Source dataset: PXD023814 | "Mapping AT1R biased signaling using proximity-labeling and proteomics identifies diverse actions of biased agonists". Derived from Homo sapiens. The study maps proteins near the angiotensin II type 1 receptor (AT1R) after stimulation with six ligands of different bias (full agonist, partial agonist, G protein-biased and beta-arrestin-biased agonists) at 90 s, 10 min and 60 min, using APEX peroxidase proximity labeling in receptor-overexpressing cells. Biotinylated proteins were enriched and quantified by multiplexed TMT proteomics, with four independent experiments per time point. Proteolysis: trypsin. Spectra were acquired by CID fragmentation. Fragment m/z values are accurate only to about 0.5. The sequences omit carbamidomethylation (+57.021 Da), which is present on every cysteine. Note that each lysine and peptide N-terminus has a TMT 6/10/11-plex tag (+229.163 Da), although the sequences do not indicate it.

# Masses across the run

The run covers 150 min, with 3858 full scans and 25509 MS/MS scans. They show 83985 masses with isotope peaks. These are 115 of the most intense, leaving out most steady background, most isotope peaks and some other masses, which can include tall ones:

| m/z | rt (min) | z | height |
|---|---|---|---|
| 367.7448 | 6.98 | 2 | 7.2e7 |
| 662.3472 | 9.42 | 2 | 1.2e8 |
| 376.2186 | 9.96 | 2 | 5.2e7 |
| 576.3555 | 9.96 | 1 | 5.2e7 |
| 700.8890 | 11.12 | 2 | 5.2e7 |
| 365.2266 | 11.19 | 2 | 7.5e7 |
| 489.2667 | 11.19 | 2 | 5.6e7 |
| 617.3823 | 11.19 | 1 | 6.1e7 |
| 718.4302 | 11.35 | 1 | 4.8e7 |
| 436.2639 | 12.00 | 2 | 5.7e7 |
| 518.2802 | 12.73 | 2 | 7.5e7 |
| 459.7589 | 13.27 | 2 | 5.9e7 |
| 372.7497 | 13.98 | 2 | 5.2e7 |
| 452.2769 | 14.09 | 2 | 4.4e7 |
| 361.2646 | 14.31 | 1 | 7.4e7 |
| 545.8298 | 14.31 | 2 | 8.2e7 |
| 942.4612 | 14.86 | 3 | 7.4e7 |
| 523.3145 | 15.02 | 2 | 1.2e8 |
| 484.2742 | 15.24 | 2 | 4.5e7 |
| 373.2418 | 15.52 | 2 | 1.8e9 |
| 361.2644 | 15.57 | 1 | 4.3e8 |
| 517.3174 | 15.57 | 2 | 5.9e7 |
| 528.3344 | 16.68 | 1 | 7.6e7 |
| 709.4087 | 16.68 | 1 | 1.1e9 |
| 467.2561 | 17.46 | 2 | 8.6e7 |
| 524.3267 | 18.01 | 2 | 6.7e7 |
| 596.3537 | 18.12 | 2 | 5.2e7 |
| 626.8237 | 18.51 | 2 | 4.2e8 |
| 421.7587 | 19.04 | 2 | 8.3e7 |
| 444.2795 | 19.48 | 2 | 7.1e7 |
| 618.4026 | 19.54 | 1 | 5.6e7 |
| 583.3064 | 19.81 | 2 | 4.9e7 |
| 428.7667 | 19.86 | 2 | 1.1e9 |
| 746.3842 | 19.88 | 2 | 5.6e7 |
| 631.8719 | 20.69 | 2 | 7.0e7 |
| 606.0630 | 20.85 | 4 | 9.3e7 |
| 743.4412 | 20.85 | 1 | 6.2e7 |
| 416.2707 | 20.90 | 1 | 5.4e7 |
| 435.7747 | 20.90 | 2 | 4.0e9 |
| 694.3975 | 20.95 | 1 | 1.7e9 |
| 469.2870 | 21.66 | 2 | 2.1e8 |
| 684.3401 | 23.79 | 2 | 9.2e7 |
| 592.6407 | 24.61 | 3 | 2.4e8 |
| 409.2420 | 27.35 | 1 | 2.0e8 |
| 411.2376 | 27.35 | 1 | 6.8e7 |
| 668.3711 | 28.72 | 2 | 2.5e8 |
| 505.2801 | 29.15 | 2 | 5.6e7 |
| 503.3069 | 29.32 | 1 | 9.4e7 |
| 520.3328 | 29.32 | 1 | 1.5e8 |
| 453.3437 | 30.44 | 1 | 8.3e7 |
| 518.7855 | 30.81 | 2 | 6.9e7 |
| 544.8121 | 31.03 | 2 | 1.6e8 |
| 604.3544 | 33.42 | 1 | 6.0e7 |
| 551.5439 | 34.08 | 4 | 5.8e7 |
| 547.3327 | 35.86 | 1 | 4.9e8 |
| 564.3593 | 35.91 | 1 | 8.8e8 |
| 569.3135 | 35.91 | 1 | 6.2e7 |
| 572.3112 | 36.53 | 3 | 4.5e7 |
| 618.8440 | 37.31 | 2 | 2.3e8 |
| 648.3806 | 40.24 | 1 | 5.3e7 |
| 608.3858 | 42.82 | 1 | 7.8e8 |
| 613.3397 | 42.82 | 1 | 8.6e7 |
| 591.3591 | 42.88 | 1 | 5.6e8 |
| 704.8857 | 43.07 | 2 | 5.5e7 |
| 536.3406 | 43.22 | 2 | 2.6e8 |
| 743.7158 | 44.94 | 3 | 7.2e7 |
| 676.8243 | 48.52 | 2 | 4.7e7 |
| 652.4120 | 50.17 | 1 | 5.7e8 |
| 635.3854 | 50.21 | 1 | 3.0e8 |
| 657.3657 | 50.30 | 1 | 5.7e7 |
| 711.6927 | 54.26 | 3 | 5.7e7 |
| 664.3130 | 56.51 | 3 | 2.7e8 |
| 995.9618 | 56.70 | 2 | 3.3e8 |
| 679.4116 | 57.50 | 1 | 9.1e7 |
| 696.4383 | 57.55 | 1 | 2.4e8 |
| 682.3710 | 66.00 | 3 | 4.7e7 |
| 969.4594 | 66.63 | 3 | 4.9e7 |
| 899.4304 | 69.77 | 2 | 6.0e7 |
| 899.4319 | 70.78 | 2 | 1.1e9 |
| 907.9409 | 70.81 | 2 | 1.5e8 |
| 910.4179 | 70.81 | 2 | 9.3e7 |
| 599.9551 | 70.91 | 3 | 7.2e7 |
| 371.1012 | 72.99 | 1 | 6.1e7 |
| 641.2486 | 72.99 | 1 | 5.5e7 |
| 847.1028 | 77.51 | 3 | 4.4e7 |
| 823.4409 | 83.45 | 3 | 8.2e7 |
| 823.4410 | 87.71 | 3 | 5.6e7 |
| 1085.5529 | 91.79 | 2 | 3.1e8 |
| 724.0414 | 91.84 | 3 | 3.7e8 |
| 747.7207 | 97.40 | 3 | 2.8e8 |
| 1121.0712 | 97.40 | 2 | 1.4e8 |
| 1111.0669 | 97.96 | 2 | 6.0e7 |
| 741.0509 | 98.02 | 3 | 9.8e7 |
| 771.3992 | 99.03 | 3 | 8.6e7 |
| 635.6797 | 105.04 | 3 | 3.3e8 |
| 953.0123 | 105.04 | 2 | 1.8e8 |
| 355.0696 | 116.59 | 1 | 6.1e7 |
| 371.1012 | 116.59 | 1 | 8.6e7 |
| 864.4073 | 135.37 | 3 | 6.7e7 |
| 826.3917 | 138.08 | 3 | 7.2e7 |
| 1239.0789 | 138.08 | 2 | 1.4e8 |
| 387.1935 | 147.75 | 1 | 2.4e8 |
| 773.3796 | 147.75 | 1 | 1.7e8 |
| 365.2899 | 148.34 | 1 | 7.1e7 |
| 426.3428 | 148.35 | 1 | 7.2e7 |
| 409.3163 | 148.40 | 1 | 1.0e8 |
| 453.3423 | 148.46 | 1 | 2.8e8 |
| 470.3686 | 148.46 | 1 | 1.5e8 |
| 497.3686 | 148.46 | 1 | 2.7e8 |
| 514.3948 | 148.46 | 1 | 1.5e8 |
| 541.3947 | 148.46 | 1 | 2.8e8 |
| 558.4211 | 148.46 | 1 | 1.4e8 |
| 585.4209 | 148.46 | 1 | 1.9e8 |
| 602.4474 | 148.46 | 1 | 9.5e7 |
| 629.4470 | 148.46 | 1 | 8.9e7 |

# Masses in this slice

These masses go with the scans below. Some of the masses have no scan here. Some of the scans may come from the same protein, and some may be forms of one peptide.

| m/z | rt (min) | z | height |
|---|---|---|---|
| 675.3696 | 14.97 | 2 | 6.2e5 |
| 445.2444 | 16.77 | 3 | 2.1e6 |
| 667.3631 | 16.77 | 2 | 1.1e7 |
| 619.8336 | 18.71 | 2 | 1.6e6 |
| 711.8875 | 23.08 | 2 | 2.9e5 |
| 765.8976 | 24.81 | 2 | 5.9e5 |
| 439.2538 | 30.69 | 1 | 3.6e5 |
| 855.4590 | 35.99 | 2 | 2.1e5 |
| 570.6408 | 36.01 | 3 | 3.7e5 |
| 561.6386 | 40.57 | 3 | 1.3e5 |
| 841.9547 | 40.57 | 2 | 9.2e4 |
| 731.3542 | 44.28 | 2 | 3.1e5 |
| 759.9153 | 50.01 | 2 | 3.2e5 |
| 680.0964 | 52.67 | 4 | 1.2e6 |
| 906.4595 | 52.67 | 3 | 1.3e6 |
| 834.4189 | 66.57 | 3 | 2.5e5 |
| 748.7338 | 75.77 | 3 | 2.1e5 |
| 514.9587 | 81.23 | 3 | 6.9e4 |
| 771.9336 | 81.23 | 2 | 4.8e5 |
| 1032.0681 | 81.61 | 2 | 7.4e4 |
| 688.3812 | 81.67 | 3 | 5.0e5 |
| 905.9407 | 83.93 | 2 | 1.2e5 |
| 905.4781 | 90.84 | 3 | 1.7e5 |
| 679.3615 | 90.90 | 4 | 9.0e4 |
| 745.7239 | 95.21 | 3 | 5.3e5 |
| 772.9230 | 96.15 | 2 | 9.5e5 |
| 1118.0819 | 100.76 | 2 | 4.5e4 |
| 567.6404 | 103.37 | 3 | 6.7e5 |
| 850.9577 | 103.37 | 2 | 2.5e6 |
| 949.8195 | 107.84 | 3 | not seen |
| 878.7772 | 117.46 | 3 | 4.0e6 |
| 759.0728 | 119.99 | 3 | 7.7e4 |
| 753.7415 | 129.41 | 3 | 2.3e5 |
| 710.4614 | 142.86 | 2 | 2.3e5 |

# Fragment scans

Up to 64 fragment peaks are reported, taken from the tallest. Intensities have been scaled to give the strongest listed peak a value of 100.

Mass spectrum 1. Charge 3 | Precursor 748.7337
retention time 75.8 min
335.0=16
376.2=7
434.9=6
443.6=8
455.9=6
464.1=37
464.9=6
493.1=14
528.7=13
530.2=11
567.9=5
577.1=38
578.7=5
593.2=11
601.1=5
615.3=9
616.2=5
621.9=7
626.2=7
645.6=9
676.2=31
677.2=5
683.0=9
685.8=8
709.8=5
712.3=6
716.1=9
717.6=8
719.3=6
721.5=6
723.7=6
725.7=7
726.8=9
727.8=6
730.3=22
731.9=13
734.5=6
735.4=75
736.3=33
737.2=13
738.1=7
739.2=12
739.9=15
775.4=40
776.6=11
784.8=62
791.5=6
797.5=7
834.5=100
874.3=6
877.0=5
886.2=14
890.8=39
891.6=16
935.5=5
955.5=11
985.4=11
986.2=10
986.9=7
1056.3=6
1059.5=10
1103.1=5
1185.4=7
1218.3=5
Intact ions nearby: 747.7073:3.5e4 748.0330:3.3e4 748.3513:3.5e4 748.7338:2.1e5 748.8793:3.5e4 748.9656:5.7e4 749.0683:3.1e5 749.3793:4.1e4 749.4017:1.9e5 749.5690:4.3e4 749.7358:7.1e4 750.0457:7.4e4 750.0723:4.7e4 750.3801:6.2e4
Candidates, best first:
#1 ELQNTAVAEGQVVVLECR	high
Protein: Palladin (PALLD, Q8WX93)
Annotated peaks: 335.0 y2, 464.1 y3, 464.9 y3 isotope, 528.7 b8²⁺, 530.2 y9²⁺, 577.1 y4, 593.2 b9²⁺, 676.2 y5, 677.2 y5 isotope, 685.8 b11²⁺, 735.4 b12²⁺, 775.4 y6, 776.6 y6 isotope, 784.8 b13²⁺, 834.5 b14²⁺, 874.3 y7, 890.8 b15²⁺, 955.5 b16²⁺, 985.4 b7, 1059.5 y9, 1185.4 b9

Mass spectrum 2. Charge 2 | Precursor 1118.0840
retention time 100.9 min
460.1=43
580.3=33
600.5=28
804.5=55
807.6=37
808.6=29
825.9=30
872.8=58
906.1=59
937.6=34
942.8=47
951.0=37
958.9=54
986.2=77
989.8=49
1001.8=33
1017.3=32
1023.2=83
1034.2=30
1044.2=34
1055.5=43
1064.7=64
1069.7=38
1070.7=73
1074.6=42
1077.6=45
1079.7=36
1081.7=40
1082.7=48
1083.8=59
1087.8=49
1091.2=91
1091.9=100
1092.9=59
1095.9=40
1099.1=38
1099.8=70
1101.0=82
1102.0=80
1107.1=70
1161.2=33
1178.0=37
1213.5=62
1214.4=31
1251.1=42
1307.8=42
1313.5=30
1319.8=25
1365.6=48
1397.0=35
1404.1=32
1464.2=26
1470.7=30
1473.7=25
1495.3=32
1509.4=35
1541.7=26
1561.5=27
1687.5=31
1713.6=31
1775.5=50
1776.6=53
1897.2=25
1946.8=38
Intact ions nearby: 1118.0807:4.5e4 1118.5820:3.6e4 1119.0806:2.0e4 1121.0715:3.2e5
Candidates, best first: no reliable match

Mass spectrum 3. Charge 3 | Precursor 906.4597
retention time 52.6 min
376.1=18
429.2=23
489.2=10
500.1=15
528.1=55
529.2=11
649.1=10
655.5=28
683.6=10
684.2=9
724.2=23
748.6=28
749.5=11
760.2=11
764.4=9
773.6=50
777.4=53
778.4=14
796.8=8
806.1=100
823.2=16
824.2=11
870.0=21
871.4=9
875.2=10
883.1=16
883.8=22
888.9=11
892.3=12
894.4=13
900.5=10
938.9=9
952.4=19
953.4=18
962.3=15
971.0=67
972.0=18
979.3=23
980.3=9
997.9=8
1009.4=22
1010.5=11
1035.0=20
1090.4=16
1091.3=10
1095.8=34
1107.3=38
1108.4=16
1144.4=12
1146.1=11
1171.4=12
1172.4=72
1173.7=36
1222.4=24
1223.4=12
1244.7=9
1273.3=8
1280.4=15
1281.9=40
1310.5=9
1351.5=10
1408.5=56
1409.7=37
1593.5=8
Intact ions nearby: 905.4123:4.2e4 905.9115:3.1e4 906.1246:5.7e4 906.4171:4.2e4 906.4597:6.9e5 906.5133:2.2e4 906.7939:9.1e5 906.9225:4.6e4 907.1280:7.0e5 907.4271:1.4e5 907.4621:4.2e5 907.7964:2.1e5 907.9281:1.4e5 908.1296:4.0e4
Candidates, best first:
#1 AAGVPVVEGYHGEDQSDQCLK	high
Protein: Methylcrotonoyl-CoA carboxylase subunit alpha, mitochondrial (MCCC1, Q96RQ3)
Annotated peaks: 376.1 y1, 429.2 b3, 489.2 y2, 528.1 b4, 529.2 b4 isotope, 649.1 y3, 655.5 b11²⁺, 683.6 b12²⁺, 724.2 b6, 748.6 b13²⁺, 773.6 y11²⁺, 777.4 y4, 778.4 y4 isotope, 796.8 b14-H2O²⁺, 806.1 b14²⁺, 870.0 b15²⁺, 883.1 y13²⁺, 892.3 y5, 900.5 parent-H2O³⁺, 938.9 y14-H2O²⁺, 952.4 b8, 971.0 b17²⁺, 979.3 y6, 980.3 y6 isotope, 997.9 y15²⁺, 1009.4 b9, 1010.5 b9 isotope, 1035.0 b18²⁺, 1090.4 y7-NH3, 1091.3 y7-NH3 isotope, 1095.8 y17²⁺, 1107.3 y7, 1108.4 y7 isotope, 1171.4 b20²⁺, 1172.4 b10, 1222.4 y8, 1223.4 y8 isotope, 1351.5 y9, 1408.5 y10, 1409.7 y10 isotope

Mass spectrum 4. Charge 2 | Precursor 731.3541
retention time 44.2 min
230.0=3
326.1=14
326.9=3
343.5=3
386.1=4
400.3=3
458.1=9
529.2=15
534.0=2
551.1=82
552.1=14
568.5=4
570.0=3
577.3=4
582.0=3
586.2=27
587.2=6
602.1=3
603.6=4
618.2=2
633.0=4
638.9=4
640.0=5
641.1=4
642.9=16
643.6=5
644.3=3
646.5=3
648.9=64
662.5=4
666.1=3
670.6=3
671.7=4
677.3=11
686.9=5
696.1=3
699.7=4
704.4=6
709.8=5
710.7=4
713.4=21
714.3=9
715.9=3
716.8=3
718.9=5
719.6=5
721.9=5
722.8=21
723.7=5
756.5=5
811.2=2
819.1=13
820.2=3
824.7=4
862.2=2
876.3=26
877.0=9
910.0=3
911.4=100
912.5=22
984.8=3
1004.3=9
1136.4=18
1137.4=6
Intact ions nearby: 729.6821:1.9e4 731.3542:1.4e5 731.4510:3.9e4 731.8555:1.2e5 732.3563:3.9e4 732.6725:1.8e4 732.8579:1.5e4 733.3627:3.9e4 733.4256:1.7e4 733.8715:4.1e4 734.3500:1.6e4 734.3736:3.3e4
Candidates, best first:
#1 DIQGPGNPQCF	high
Protein: Elongator complex protein 1 (ELP1, O95163)
Annotated peaks: 326.1 y2, 458.1 b2, 534.0 y4-NH3, 551.1 y4, 552.1 y4 isotope, 586.2 b3, 587.2 b3 isotope, 819.1 y7, 820.2 y7 isotope, 876.3 y8, 911.4 b7, 912.5 b7 isotope, 1004.3 y9, 1136.4 b9, 1137.4 b9 isotope

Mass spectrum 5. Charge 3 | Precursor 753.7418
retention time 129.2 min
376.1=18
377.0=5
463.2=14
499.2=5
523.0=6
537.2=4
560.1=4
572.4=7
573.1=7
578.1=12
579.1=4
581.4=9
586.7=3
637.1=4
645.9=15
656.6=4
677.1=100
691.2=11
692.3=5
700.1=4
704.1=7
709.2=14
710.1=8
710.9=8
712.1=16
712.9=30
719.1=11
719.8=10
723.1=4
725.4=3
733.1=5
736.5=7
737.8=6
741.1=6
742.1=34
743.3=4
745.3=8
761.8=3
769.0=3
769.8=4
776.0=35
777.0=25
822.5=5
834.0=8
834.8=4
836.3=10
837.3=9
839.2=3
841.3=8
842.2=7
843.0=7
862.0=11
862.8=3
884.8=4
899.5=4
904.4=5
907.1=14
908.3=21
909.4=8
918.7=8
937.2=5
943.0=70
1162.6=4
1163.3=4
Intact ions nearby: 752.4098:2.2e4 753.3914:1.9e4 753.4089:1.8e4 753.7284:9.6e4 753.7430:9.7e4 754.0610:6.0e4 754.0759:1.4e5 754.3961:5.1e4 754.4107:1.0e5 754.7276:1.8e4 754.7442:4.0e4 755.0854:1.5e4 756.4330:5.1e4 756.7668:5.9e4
Candidates, best first:
#1 AVNYVGAGTVEFIMDSK	high
Protein: Methylcrotonoyl-CoA carboxylase subunit alpha, mitochondrial (MCCC1, Q96RQ3)
Annotated peaks: 376.1 y1, 377.0 y1 isotope, 463.2 y2, 578.1 y3, 579.1 y3 isotope, 581.4 b10²⁺, 645.9 b11²⁺, 677.1 b4, 691.2 y4-H2O, 692.3 y4-H2O isotope, 709.2 y4, 710.1 y4 isotope, 719.1 b12²⁺, 742.1 y12²⁺, 776.0 b13²⁺, 841.3 b14²⁺, 904.4 b7

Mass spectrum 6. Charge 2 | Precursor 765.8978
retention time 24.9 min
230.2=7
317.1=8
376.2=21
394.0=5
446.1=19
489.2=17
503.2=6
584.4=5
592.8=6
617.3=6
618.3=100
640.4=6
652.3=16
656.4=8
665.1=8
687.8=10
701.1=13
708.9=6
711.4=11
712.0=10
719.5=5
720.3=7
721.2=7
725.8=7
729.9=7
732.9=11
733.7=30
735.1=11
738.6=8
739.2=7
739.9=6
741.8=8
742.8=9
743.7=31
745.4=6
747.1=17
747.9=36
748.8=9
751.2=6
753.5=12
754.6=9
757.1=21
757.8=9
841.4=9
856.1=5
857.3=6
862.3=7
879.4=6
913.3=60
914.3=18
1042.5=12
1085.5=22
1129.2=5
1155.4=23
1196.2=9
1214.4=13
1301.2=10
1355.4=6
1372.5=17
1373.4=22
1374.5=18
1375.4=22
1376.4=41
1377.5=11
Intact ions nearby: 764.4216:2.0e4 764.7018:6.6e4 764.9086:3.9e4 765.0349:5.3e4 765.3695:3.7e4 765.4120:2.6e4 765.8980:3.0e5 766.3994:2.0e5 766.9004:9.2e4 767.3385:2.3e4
Candidates, best first:
#1 SEGDCTYLK	high
Protein: Methylcrotonoyl-CoA carboxylase subunit alpha, mitochondrial (MCCC1, Q96RQ3)
Annotated peaks: 317.1 b1, 376.2 y1, 446.1 b2, 489.2 y2, 503.2 b3, 618.3 b4, 652.3 y3, 753.5 y4, 757.1 parent-H2O²⁺, 862.3 b6-NH3, 879.4 b6, 913.3 y5, 914.3 y5 isotope, 1042.5 b7, 1085.5 y7, 1155.4 b8, 1214.4 y8

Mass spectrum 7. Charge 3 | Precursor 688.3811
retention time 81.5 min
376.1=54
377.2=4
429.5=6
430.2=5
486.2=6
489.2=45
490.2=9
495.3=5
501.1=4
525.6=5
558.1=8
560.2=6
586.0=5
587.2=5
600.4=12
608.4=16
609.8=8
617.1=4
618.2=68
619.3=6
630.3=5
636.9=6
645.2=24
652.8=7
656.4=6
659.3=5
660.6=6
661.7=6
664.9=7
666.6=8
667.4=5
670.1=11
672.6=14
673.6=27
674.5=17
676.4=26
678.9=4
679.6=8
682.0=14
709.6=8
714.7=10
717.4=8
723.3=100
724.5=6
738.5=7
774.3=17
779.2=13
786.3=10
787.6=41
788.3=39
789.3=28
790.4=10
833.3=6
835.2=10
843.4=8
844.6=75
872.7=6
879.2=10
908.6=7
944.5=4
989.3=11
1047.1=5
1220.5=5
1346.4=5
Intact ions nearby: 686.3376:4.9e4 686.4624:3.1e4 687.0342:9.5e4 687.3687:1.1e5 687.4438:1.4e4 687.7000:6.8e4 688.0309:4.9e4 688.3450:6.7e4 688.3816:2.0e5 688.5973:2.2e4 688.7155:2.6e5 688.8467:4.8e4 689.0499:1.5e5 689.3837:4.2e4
Candidates, best first:
#1 TSEEISLNDAGVELK	high
Protein: Golgin subfamily B member 1 (GOLGB1, Q14789)
Annotated peaks: 376.1 y1, 377.2 y1 isotope, 486.2 b7-H2O²⁺, 489.2 y2, 490.2 y2 isotope, 495.3 b7²⁺, 609.8 b9²⁺, 618.2 y3, 619.3 y3 isotope, 645.2 b10²⁺, 673.6 b11²⁺, 714.7 b12-H2O²⁺ or b12-NH3²⁺, 717.4 y4, 723.3 b12²⁺, 774.3 y5, 779.2 b13-H2O²⁺ or b13-NH3²⁺, 787.6 b13²⁺, 835.2 b14-H2O²⁺, 844.6 b14²⁺, 989.3 b7, 1346.4 b11

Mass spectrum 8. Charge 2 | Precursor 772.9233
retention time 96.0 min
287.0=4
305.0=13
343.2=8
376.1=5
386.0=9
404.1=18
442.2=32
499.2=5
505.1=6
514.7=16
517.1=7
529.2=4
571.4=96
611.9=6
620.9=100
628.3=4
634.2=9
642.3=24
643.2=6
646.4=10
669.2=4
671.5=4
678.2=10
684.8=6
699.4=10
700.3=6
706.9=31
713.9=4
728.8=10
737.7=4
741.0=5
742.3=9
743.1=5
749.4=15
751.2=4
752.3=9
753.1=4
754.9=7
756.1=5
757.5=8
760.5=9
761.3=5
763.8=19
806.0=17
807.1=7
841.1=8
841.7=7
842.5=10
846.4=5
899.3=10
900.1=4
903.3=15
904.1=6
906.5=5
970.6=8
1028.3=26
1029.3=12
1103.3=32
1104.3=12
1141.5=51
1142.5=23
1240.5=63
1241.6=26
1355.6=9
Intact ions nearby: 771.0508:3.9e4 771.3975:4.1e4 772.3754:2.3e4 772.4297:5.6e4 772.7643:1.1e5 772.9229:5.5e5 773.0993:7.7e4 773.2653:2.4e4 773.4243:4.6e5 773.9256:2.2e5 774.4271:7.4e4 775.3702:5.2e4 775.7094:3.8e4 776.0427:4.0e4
Candidates, best first:
#1 LVSIGAEEIVDGN	high
Protein: Alpha-actinin-4 (ACTN4, O43707) (or a close relative)
Annotated peaks: 287.0 y3-H2O, 305.0 y3, 343.2 b1, 386.0 y4-H2O, 404.1 y4, 442.2 b2, 499.2 y5-H2O, 517.1 y5, 529.2 b3, 628.3 y6-H2O, 642.3 b4, 643.2 b4 isotope, 646.4 y6, 699.4 b5, 700.3 b5 isotope, 752.3 b6-H2O, 753.1 b6-H2O isotope, 763.8 parent-H2O²⁺, 846.4 y8, 899.3 b7, 900.1 b7 isotope, 903.3 y9, 904.1 y9 isotope, 1028.3 b8, 1029.3 b8 isotope, 1103.3 y11, 1104.3 y11 isotope, 1141.5 b9, 1142.5 b9 isotope, 1240.5 b10, 1241.6 b10 isotope, 1355.6 b11

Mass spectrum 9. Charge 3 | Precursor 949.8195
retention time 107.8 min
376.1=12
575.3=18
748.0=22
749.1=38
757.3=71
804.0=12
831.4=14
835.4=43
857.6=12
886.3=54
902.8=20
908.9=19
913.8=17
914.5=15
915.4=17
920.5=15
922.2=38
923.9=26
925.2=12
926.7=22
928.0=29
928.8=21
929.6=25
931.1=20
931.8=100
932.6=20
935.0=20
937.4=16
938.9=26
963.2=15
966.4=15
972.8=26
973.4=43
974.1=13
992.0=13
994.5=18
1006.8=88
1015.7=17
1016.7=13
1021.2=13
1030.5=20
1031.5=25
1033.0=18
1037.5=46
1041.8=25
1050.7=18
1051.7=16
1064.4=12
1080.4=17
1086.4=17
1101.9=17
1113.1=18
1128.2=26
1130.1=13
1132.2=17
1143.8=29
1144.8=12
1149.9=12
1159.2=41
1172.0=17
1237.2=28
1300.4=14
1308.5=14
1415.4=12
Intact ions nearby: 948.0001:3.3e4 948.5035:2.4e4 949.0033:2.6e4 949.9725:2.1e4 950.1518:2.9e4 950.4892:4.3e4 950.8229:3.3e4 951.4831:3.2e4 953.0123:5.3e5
Candidates, best first:
#1 GCSDVDPGIQGVVTDLAVSDAGEK	low
Protein: Rho guanine nucleotide exchange factor 28 (ARHGEF28, Q8N1W1), if the peptide is right
Annotated peaks: 376.1 y1, 748.0 b5 or y5, 757.3 b13²⁺, 835.4 y6, 922.2 b16²⁺, 1006.8 b18²⁺, 1050.7 y19²⁺ or b19²⁺, 1172.0 b22²⁺

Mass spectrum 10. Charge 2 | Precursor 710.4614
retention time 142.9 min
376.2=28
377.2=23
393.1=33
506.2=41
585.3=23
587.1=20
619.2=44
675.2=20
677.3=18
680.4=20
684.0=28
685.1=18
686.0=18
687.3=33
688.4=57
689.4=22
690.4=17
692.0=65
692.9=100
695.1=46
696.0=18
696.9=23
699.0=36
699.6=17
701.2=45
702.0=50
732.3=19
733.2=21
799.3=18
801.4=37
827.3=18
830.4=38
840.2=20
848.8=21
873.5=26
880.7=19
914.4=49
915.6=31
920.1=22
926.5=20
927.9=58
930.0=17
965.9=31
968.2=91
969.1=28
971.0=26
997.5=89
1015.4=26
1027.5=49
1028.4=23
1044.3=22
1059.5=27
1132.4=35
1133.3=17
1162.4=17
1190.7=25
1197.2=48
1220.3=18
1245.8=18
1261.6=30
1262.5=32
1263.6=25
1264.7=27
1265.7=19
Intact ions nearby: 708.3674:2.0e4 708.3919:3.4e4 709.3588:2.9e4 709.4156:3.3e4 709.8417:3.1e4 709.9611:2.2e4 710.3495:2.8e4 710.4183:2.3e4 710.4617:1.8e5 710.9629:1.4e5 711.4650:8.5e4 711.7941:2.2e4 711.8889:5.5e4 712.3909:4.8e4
Candidates, best first:
#1 YLLLTSIVLR	high
Protein: Transmembrane protein 168 (TMEM168, Q9H0V1)
Annotated peaks: 393.1 b1, 506.2 b2, 619.2 b3, 688.4 y6, 689.4 y6 isotope, 701.2 parent-H2O²⁺, 732.3 b4, 801.4 y7, 914.4 y8, 915.6 y8 isotope, 1015.4 b7-H2O, 1027.5 y9, 1028.4 y9 isotope, 1245.8 b9

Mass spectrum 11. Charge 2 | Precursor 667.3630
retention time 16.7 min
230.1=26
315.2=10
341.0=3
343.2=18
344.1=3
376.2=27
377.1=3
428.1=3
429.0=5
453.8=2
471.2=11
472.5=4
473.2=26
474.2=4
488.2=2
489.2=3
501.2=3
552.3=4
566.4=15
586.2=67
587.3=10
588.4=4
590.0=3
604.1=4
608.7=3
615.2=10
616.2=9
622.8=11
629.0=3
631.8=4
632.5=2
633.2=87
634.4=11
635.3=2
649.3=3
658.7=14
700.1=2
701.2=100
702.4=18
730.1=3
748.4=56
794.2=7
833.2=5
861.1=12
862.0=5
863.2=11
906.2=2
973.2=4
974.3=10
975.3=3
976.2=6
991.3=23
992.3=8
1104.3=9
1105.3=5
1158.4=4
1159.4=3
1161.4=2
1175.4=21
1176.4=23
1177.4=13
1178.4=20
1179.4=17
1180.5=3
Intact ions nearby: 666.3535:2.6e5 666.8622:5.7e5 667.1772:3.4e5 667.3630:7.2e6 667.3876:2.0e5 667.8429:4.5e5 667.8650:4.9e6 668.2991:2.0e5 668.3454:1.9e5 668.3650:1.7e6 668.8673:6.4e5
Candidates, best first:
#1 IQDDCPK	high
Protein: Type-1 angiotensin II receptor (AGTR1, P30556)
Annotated peaks: 315.2 a1, 343.2 b1, 376.2 y1, 377.1 y1 isotope, 471.2 b2, 473.2 y2, 474.2 y2 isotope, 586.2 b3, 587.3 b3 isotope, 615.2 y3-H2O, 633.2 y3, 634.4 y3 isotope, 701.2 b4, 748.4 y4, 833.2 a5, 863.2 y5, 974.3 y6-NH3, 975.3 y6-NH3 isotope, 991.3 y6, 992.3 y6 isotope

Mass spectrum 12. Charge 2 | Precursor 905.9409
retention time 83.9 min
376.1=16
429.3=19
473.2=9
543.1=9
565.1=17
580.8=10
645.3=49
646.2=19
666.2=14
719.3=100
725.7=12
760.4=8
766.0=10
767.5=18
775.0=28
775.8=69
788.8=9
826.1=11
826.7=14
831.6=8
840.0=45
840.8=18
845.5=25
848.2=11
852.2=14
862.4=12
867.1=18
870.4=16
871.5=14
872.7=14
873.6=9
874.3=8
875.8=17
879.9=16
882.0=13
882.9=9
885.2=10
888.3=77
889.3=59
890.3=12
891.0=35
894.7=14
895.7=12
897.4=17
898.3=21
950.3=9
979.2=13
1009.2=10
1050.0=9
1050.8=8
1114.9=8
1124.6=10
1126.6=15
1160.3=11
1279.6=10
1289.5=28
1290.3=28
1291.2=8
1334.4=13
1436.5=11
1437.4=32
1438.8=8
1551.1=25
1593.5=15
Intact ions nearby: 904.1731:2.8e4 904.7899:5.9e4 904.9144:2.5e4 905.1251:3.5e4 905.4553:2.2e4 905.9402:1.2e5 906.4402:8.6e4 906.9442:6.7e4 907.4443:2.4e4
Candidates, best first:
#1 SM[Oxidation]TPAQADLEFLEN	medium
Protein: Protein 4.1 (EPB41, P11171), if the peptide is right
Annotated peaks: 565.1 b3, 862.4 y7-NH3, 950.3 y8, 1289.5 b10, 1290.3 b10 isotope, 1436.5 b11

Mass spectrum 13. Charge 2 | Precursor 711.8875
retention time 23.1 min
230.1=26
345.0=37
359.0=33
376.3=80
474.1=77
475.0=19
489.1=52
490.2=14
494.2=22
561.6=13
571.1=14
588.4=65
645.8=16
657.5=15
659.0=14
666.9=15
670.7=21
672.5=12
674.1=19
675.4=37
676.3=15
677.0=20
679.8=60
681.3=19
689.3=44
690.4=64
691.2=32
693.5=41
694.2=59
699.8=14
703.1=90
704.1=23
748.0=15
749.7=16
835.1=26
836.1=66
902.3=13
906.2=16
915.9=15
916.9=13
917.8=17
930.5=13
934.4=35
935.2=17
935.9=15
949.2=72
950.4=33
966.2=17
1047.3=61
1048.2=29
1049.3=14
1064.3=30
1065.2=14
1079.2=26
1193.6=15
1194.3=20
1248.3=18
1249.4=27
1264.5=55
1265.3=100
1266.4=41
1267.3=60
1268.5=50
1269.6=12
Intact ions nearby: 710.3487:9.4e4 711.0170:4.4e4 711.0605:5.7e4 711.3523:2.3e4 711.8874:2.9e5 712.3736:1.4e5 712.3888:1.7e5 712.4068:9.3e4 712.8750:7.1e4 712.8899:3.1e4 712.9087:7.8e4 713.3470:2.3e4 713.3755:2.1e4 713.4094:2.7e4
Candidates, best first:
#1 EDNCSVLK	high
Protein: Golgin subfamily B member 1 (GOLGB1, Q14789)
Annotated peaks: 359.0 b1, 376.3 y1, 474.1 b2, 475.0 b2 isotope, 489.1 y2, 490.2 y2 isotope, 571.1 b3-NH3, 588.4 y3, 675.4 y4, 676.3 y4 isotope, 703.1 parent-H2O²⁺, 748.0 b4, 835.1 b5 or y5, 934.4 b6, 949.2 y6, 1047.3 b7, 1048.2 b7 isotope, 1064.3 y7, 1065.2 y7 isotope

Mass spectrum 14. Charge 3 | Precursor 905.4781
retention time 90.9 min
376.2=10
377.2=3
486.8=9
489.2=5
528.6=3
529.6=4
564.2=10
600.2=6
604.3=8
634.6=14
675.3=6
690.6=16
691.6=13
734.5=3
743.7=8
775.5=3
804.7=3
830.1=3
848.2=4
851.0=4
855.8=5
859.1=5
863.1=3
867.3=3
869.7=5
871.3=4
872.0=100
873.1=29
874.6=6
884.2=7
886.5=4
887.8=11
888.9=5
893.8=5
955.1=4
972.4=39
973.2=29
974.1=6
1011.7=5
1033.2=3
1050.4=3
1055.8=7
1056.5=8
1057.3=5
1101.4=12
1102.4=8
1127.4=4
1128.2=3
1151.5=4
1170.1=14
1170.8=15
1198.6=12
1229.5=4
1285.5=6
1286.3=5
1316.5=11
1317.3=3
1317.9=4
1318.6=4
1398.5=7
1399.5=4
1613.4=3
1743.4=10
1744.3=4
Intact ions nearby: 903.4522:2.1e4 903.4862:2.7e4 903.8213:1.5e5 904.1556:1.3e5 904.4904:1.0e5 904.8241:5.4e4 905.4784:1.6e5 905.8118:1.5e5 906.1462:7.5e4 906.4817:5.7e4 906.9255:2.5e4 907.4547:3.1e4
Candidates, best first:
#1 VEDPEEGAAASISQEPSLADIK	high
Protein: Isoform 2 of Solute carrier family 12 member 6 (SLC12A6, Q9UHW9-2) (or a close relative)
Annotated peaks: 376.2 y1, 377.2 y1 isotope, 486.8 y7²⁺, 489.2 y2, 564.2 b9²⁺, 604.3 y3, 634.6 b11-H2O²⁺ or b11-NH3²⁺, 675.3 y4, 690.6 b12-H2O²⁺, 830.1 y14²⁺, 872.0 b15²⁺, 893.8 y16²⁺, 972.4 y7, 973.2 y7 isotope, 1055.8 b19²⁺, 1056.5 b8, 1057.3 b8 isotope, 1101.4 y8, 1102.4 y8 isotope, 1127.4 b9, 1128.2 b9 isotope, 1170.1 b21²⁺, 1198.6 b10, 1229.5 y9, 1285.5 b11, 1286.3 b11 isotope, 1316.5 y10, 1398.5 b12, 1399.5 b12 isotope

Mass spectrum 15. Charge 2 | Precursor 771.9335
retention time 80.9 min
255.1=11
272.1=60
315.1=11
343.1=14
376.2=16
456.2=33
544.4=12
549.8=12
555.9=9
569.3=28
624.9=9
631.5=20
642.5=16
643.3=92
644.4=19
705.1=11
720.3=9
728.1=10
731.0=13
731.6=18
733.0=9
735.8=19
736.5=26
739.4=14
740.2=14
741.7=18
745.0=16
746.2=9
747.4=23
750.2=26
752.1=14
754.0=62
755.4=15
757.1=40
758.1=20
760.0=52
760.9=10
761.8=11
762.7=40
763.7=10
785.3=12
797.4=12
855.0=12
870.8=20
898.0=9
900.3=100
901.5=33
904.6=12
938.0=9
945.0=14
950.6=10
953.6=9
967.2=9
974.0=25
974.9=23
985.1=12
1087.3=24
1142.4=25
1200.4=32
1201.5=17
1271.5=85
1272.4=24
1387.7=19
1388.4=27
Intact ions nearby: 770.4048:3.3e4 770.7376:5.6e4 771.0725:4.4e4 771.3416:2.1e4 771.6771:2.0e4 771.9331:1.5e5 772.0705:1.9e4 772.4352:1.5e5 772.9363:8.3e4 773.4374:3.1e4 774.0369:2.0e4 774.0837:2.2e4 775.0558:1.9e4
Candidates, best first:
#1 ILISEDLEEPR	high
Protein: Low-density lipoprotein receptor-related protein 6 (LRP6, O75581)
Annotated peaks: 255.1 y2-NH3, 272.1 y2, 315.1 a1, 343.1 b1, 456.2 b2, 544.4 y9²⁺, 569.3 b3, 643.3 y5, 644.4 y5 isotope, 740.2 y6-H2O, 762.7 parent-H2O²⁺, 785.3 b5, 900.3 b6, 901.5 b6 isotope, 1087.3 y9, 1142.4 b8, 1200.4 y10, 1201.5 y10 isotope, 1271.5 b9, 1272.4 b9 isotope

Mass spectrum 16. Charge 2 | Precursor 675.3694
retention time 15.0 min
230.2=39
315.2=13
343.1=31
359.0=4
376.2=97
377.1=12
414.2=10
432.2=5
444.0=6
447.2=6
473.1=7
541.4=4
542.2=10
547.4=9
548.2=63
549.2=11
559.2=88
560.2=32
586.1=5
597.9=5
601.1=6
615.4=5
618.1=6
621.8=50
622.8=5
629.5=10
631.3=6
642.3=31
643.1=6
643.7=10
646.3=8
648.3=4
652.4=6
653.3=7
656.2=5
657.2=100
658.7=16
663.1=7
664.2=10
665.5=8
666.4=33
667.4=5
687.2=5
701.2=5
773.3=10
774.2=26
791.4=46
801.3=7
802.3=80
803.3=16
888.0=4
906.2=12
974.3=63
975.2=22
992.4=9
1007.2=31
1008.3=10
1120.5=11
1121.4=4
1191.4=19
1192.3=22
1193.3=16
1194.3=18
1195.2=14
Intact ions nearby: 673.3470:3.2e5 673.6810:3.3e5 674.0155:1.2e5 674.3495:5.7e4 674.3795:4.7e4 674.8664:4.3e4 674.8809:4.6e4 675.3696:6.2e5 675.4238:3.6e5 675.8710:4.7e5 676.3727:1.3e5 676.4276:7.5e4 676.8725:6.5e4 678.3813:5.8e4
Candidates, best first:
#1 ITDQDGDK	high
Protein: Sodium-coupled neutral amino acid symporter 1 (SLC38A1, Q9H2H9)
Annotated peaks: 315.2 a1, 343.1 b1, 376.2 y1, 377.1 y1 isotope, 542.2 b3-NH3, 548.2 y3, 549.2 y3 isotope, 559.2 b3, 560.2 b3 isotope, 646.3 y4-NH3, 663.1 y4, 666.4 parent-H2O²⁺, 687.2 b4, 773.3 y5-H2O, 774.2 y5-NH3, 791.4 y5, 802.3 b5, 803.3 b5 isotope, 906.2 y6, 974.3 b7, 975.2 b7 isotope, 1007.2 y7, 1008.3 y7 isotope

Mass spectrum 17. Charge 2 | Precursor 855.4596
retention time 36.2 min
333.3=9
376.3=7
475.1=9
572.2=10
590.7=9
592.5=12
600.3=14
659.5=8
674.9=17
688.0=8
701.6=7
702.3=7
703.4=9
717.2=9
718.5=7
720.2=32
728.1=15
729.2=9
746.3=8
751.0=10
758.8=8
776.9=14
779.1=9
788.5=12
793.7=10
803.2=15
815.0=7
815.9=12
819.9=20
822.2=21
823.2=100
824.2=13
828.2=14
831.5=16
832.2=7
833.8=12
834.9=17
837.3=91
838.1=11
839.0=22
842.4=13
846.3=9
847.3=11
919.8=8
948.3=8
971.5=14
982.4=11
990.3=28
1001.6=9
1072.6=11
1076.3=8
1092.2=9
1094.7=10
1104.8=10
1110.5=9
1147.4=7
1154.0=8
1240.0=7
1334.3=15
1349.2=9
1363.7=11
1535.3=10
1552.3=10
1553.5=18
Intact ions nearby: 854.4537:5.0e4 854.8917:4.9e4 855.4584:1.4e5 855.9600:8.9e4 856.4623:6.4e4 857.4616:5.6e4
Candidates, best first:
#1 LQEQFDEQSK	high
Protein: Golgin subfamily B member 1 (GOLGB1, Q14789)
Annotated peaks: 376.3 y1, 572.2 a3, 600.3 b3, 702.3 y4-H2O, 720.2 y4, 728.1 b4, 729.2 b4 isotope, 846.3 parent-H2O²⁺, 982.4 y6, 990.3 b6, 1110.5 y7, 1334.3 b9

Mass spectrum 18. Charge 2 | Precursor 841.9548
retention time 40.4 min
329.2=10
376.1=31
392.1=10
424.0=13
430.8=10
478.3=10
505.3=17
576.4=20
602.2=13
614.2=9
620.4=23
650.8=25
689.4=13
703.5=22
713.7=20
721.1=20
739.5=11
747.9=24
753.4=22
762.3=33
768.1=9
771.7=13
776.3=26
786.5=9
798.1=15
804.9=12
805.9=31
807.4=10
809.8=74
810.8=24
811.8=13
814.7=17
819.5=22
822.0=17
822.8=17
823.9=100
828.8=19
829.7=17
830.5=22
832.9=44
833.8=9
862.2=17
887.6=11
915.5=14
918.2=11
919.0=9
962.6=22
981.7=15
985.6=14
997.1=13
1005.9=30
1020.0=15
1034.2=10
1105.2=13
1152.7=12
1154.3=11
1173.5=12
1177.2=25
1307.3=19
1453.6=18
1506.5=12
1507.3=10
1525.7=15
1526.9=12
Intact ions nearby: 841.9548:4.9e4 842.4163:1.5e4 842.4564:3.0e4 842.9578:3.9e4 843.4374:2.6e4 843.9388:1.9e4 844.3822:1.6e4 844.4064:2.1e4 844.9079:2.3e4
Candidates, best first:
#1 EFSQTLENEK	high
Protein: Golgin subfamily B member 1 (GOLGB1, Q14789)
Annotated peaks: 376.1 y1, 721.1 b4, 747.9 y4, 822.0 b5, 832.9 parent-H2O²⁺, 918.2 b6-NH3, 1177.2 y8, 1307.3 b9

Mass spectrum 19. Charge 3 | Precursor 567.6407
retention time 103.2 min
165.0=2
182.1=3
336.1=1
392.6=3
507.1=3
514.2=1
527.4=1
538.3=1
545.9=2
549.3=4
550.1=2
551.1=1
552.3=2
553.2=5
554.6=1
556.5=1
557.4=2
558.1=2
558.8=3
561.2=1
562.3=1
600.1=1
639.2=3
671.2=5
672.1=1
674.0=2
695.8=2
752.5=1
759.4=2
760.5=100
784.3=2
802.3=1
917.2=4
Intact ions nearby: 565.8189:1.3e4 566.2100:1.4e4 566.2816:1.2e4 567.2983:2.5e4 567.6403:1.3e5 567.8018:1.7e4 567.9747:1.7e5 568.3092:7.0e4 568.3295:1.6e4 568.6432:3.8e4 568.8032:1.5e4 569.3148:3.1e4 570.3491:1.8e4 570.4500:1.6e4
Candidates, best first:
#1 QLEAIDQLHLEY	high
Protein: Alpha-actinin-4 (ACTN4, O43707)
Annotated peaks: 182.1 y1, 639.2 b9²⁺, 671.2 b4, 672.1 b4 isotope, 695.8 b10²⁺, 760.5 b11²⁺, 917.2 y7

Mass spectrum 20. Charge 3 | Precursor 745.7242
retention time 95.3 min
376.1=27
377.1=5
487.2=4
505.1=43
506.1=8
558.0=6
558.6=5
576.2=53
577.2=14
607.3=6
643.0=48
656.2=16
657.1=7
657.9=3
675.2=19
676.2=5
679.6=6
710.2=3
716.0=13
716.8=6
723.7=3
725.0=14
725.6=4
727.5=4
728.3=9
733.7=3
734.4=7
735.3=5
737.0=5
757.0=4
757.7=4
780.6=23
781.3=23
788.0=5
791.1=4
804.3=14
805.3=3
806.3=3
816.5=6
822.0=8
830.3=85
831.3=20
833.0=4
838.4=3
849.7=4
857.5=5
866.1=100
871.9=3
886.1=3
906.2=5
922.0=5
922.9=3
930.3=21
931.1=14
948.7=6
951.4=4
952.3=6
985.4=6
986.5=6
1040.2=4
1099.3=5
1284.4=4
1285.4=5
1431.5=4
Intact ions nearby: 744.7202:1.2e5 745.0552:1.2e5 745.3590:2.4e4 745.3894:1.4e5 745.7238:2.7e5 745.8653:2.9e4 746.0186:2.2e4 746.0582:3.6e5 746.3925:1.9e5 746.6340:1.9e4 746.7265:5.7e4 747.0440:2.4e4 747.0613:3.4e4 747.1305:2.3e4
Candidates, best first:
#1 DDPVTN[Deamidated]LNNAFEVAEK	medium
#2 DDPVTNLN[Deamidated]NAFEVAEK	very low
The peaks do not settle the modification site.
Protein: Alpha-actinin-4 (ACTN4, O43707)
Annotated peaks (best match): 376.1 y1, 377.1 y1 isotope, 487.2 y2-H2O, 505.1 y2, 506.1 y2 isotope, 576.2 y3, 577.2 y3 isotope, 607.3 b9²⁺, 643.0 b10²⁺, 656.2 b4, 657.1 b4 isotope, 675.2 y4, 676.2 y4 isotope, 716.0 b11²⁺, 780.6 b12²⁺, 804.3 y5, 805.3 y5 isotope, 830.3 b13²⁺, 866.1 b14²⁺, 930.3 b15²⁺, 951.4 y6, 985.4 b7, 1431.5 b11

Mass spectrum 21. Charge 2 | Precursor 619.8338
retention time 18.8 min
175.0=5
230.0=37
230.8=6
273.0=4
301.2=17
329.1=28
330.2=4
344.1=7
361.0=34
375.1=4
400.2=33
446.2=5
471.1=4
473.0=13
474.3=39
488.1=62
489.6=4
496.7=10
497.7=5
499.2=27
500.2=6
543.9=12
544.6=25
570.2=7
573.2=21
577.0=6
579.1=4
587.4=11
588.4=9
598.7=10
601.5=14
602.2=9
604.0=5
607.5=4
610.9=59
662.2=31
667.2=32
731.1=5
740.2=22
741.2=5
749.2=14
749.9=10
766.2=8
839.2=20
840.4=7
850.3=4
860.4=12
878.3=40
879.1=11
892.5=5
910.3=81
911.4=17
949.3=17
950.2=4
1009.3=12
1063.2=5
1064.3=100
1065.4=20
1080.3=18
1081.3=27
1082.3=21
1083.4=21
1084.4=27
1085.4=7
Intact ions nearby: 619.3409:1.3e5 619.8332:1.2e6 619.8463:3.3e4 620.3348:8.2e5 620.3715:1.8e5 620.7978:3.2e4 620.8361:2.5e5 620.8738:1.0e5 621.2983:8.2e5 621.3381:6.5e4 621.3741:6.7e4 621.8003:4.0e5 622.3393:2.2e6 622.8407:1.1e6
Candidates, best first:
#1 VAVYSEADR	high
Protein: Methylcrotonoyl-CoA carboxylase subunit alpha, mitochondrial (MCCC1, Q96RQ3)
Annotated peaks: 175.0 y1, 273.0 y2-NH3, 301.2 a1, 329.1 b1, 344.1 y3-NH3, 361.0 y3, 400.2 b2, 471.1 a3, 473.0 y4-NH3, 499.2 b3, 500.2 b3 isotope, 577.0 y5, 610.9 parent-H2O²⁺, 662.2 b4, 740.2 y6, 741.2 y6 isotope, 749.2 b5, 839.2 y7, 850.3 a6, 860.4 b6-H2O, 878.3 b6, 879.1 b6 isotope, 910.3 y8, 911.4 y8 isotope, 949.3 b7, 950.2 b7 isotope, 1064.3 b8, 1065.4 b8 isotope

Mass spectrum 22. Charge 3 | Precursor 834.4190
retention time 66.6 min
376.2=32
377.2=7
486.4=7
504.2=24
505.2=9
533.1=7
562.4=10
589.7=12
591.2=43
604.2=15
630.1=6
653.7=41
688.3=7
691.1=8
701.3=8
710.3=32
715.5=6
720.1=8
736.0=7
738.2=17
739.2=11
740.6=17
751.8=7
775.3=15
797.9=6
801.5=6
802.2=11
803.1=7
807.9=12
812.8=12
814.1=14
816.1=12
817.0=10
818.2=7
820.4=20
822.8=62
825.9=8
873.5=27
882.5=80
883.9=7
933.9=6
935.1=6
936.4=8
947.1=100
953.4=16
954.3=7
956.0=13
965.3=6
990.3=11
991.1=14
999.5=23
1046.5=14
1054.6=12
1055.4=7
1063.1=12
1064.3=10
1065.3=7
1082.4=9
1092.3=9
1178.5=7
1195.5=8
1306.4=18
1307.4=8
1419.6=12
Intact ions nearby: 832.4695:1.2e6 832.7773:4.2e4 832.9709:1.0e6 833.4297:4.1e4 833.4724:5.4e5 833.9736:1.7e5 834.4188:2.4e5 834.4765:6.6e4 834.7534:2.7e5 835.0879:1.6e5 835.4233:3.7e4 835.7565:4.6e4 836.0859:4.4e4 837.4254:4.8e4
Candidates, best first:
#1 SSSAEESGQDVLENTFSQK	high
Protein: Golgin subfamily B member 1 (GOLGB1, Q14789)
Annotated peaks: 376.2 y1, 377.2 y1 isotope, 504.2 y2, 505.2 y2 isotope, 591.2 y3, 604.2 b10²⁺, 653.7 b11²⁺, 691.1 b5, 701.3 b12-H2O²⁺, 710.3 b12²⁺, 738.2 y4, 775.3 b13²⁺, 797.9 y12²⁺, 802.2 b6-H2O, 803.1 b6-H2O isotope, 822.8 b14-H2O²⁺, 873.5 b15-H2O²⁺, 882.5 b15²⁺, 947.1 b16-H2O²⁺, 953.4 y6, 954.3 y6 isotope, 956.0 b16²⁺, 990.3 b17-H2O²⁺, 999.5 b17²⁺, 1054.6 b18-H2O²⁺, 1082.4 y7, 1092.3 b9, 1178.5 y8-NH3, 1195.5 y8, 1306.4 b11, 1307.4 b11 isotope, 1419.6 b12

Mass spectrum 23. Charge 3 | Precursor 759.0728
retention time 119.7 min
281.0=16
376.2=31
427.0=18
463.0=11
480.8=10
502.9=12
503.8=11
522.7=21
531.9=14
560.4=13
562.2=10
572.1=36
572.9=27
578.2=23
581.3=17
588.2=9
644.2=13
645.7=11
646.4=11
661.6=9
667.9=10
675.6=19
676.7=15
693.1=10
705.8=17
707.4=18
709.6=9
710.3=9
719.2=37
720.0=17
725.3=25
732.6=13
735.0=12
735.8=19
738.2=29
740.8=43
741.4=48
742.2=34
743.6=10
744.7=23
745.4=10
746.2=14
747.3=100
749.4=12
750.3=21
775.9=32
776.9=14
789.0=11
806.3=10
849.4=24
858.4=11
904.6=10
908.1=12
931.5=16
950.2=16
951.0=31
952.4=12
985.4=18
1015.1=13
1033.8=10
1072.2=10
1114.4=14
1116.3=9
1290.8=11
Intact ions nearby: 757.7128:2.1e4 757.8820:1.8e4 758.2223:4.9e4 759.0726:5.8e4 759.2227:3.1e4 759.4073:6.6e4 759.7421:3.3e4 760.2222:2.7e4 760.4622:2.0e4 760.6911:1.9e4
Compared with scan 5, this peptide measures about 15.99 Da heavier. The peaks in common include that scan's b7, b10²⁺, b11²⁺, b12²⁺, b13²⁺, y1 and y3. Moved by the same mass, divided by the ion's charge: scan 5's b14²⁺ to 849.4, y4 to 725.3, y12²⁺ to 750.3.
Candidates, best first:
#1 AVNYVGAGTVEFIM[Oxidation]DSK	high
Protein: Methylcrotonoyl-CoA carboxylase subunit alpha, mitochondrial (MCCC1, Q96RQ3)
Annotated peaks: 376.2 y1, 531.9 b9²⁺, 572.1 b10-H2O²⁺, 578.2 y3, 581.3 b10²⁺, 645.7 b11²⁺, 707.4 y4-H2O, 719.2 b12²⁺, 725.3 y4, 741.4 y12-H2O²⁺, 750.3 y12²⁺, 775.9 b13²⁺, 849.4 b14²⁺, 904.6 b7, 951.0 b16²⁺, 985.4 y6, 1114.4 y7, 1290.8 b11

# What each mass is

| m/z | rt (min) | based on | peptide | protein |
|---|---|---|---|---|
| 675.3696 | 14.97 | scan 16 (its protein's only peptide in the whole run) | ITDQDGDK | SLC38A1 (rests on one peptide) |
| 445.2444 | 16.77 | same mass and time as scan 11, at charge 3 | IQDDCPK | AGTR1 |
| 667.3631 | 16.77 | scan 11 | IQDDCPK | AGTR1 |
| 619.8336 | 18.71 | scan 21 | VAVYSEADR | MCCC1 |
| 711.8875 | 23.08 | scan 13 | EDNCSVLK | GOLGB1 |
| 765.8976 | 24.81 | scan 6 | SEGDCTYLK | MCCC1 |
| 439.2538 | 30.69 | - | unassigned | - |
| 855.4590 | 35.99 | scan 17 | LQEQFDEQSK | GOLGB1 |
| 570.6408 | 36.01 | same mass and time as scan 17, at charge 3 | LQEQFDEQSK | GOLGB1 |
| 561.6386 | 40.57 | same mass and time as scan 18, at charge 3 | EFSQTLENEK | GOLGB1 |
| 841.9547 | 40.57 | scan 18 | EFSQTLENEK | GOLGB1 |
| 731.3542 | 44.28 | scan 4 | DIQGPGNPQCF | ELP1 |
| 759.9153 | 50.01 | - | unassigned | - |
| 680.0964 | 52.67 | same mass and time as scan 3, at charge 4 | AAGVPVVEGYHGEDQSDQCLK | MCCC1 |
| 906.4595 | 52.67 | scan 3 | AAGVPVVEGYHGEDQSDQCLK | MCCC1 |
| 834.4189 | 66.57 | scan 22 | SSSAEESGQDVLENTFSQK | GOLGB1 |
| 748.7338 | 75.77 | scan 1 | ELQNTAVAEGQVVVLECR | PALLD |
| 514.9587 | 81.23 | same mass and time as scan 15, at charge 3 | ILISEDLEEPR | LRP6 |
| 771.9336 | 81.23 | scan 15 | ILISEDLEEPR | LRP6 |
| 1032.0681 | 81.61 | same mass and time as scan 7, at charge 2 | TSEEISLNDAGVELK | GOLGB1 |
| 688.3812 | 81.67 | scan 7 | TSEEISLNDAGVELK | GOLGB1 |
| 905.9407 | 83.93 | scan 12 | SM[Oxidation]TPAQADLEFLEN (uncertain) | EPB41, if the peptide is right |
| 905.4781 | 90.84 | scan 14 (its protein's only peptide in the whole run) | VEDPEEGAAASISQEPSLADIK | SLC12A6 (or a close relative) (rests on one peptide) |
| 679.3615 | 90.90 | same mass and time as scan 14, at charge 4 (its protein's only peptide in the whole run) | VEDPEEGAAASISQEPSLADIK | SLC12A6 (or a close relative) (rests on one peptide) |
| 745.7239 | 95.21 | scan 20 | DDPVTN[Deamidated]LNNAFEVAEK (site uncertain) | ACTN4 |
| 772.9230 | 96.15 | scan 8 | LVSIGAEEIVDGN | ACTN4 (or a close relative) |
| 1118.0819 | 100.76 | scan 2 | unassigned | - |
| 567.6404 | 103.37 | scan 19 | QLEAIDQLHLEY | ACTN4 |
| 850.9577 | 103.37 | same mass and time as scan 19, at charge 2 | QLEAIDQLHLEY | ACTN4 |
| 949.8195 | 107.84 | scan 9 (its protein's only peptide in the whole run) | GCSDVDPGIQGVVTDLAVSDAGEK (uncertain) | ARHGEF28, if the peptide is right (rests on one peptide) |
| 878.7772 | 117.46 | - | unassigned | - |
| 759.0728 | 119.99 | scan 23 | AVNYVGAGTVEFIM[Oxidation]DSK | MCCC1 |
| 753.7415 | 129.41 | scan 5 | AVNYVGAGTVEFIMDSK | MCCC1 |
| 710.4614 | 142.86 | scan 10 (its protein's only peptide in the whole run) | YLLLTSIVLR | TMEM168 (rests on one peptide) |

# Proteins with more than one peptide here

- Scans 3, 5, 6, 21 and 23: 4 peptides of Methylcrotonoyl-CoA carboxylase subunit alpha, mitochondrial (MCCC1, Q96RQ3). These scans cover residues 76-84, 172-192, 312-328 and 591-599 of its 725 residues.
- Scans 7, 13, 17, 18 and 22: 5 peptides of Golgin subfamily B member 1 (GOLGB1, Q14789). These scans cover residues 537-555, 648-662, 1215-1224, 1861-1870 and 2230-2237 of its 3259 residues.
- Scans 8, 19 and 20: 3 peptides of Alpha-actinin-4 (ACTN4, O43707). These scans cover residues 126-138, 218-233 and 522-533 of its 911 residues. 1 of the peptides could also come from a close relative.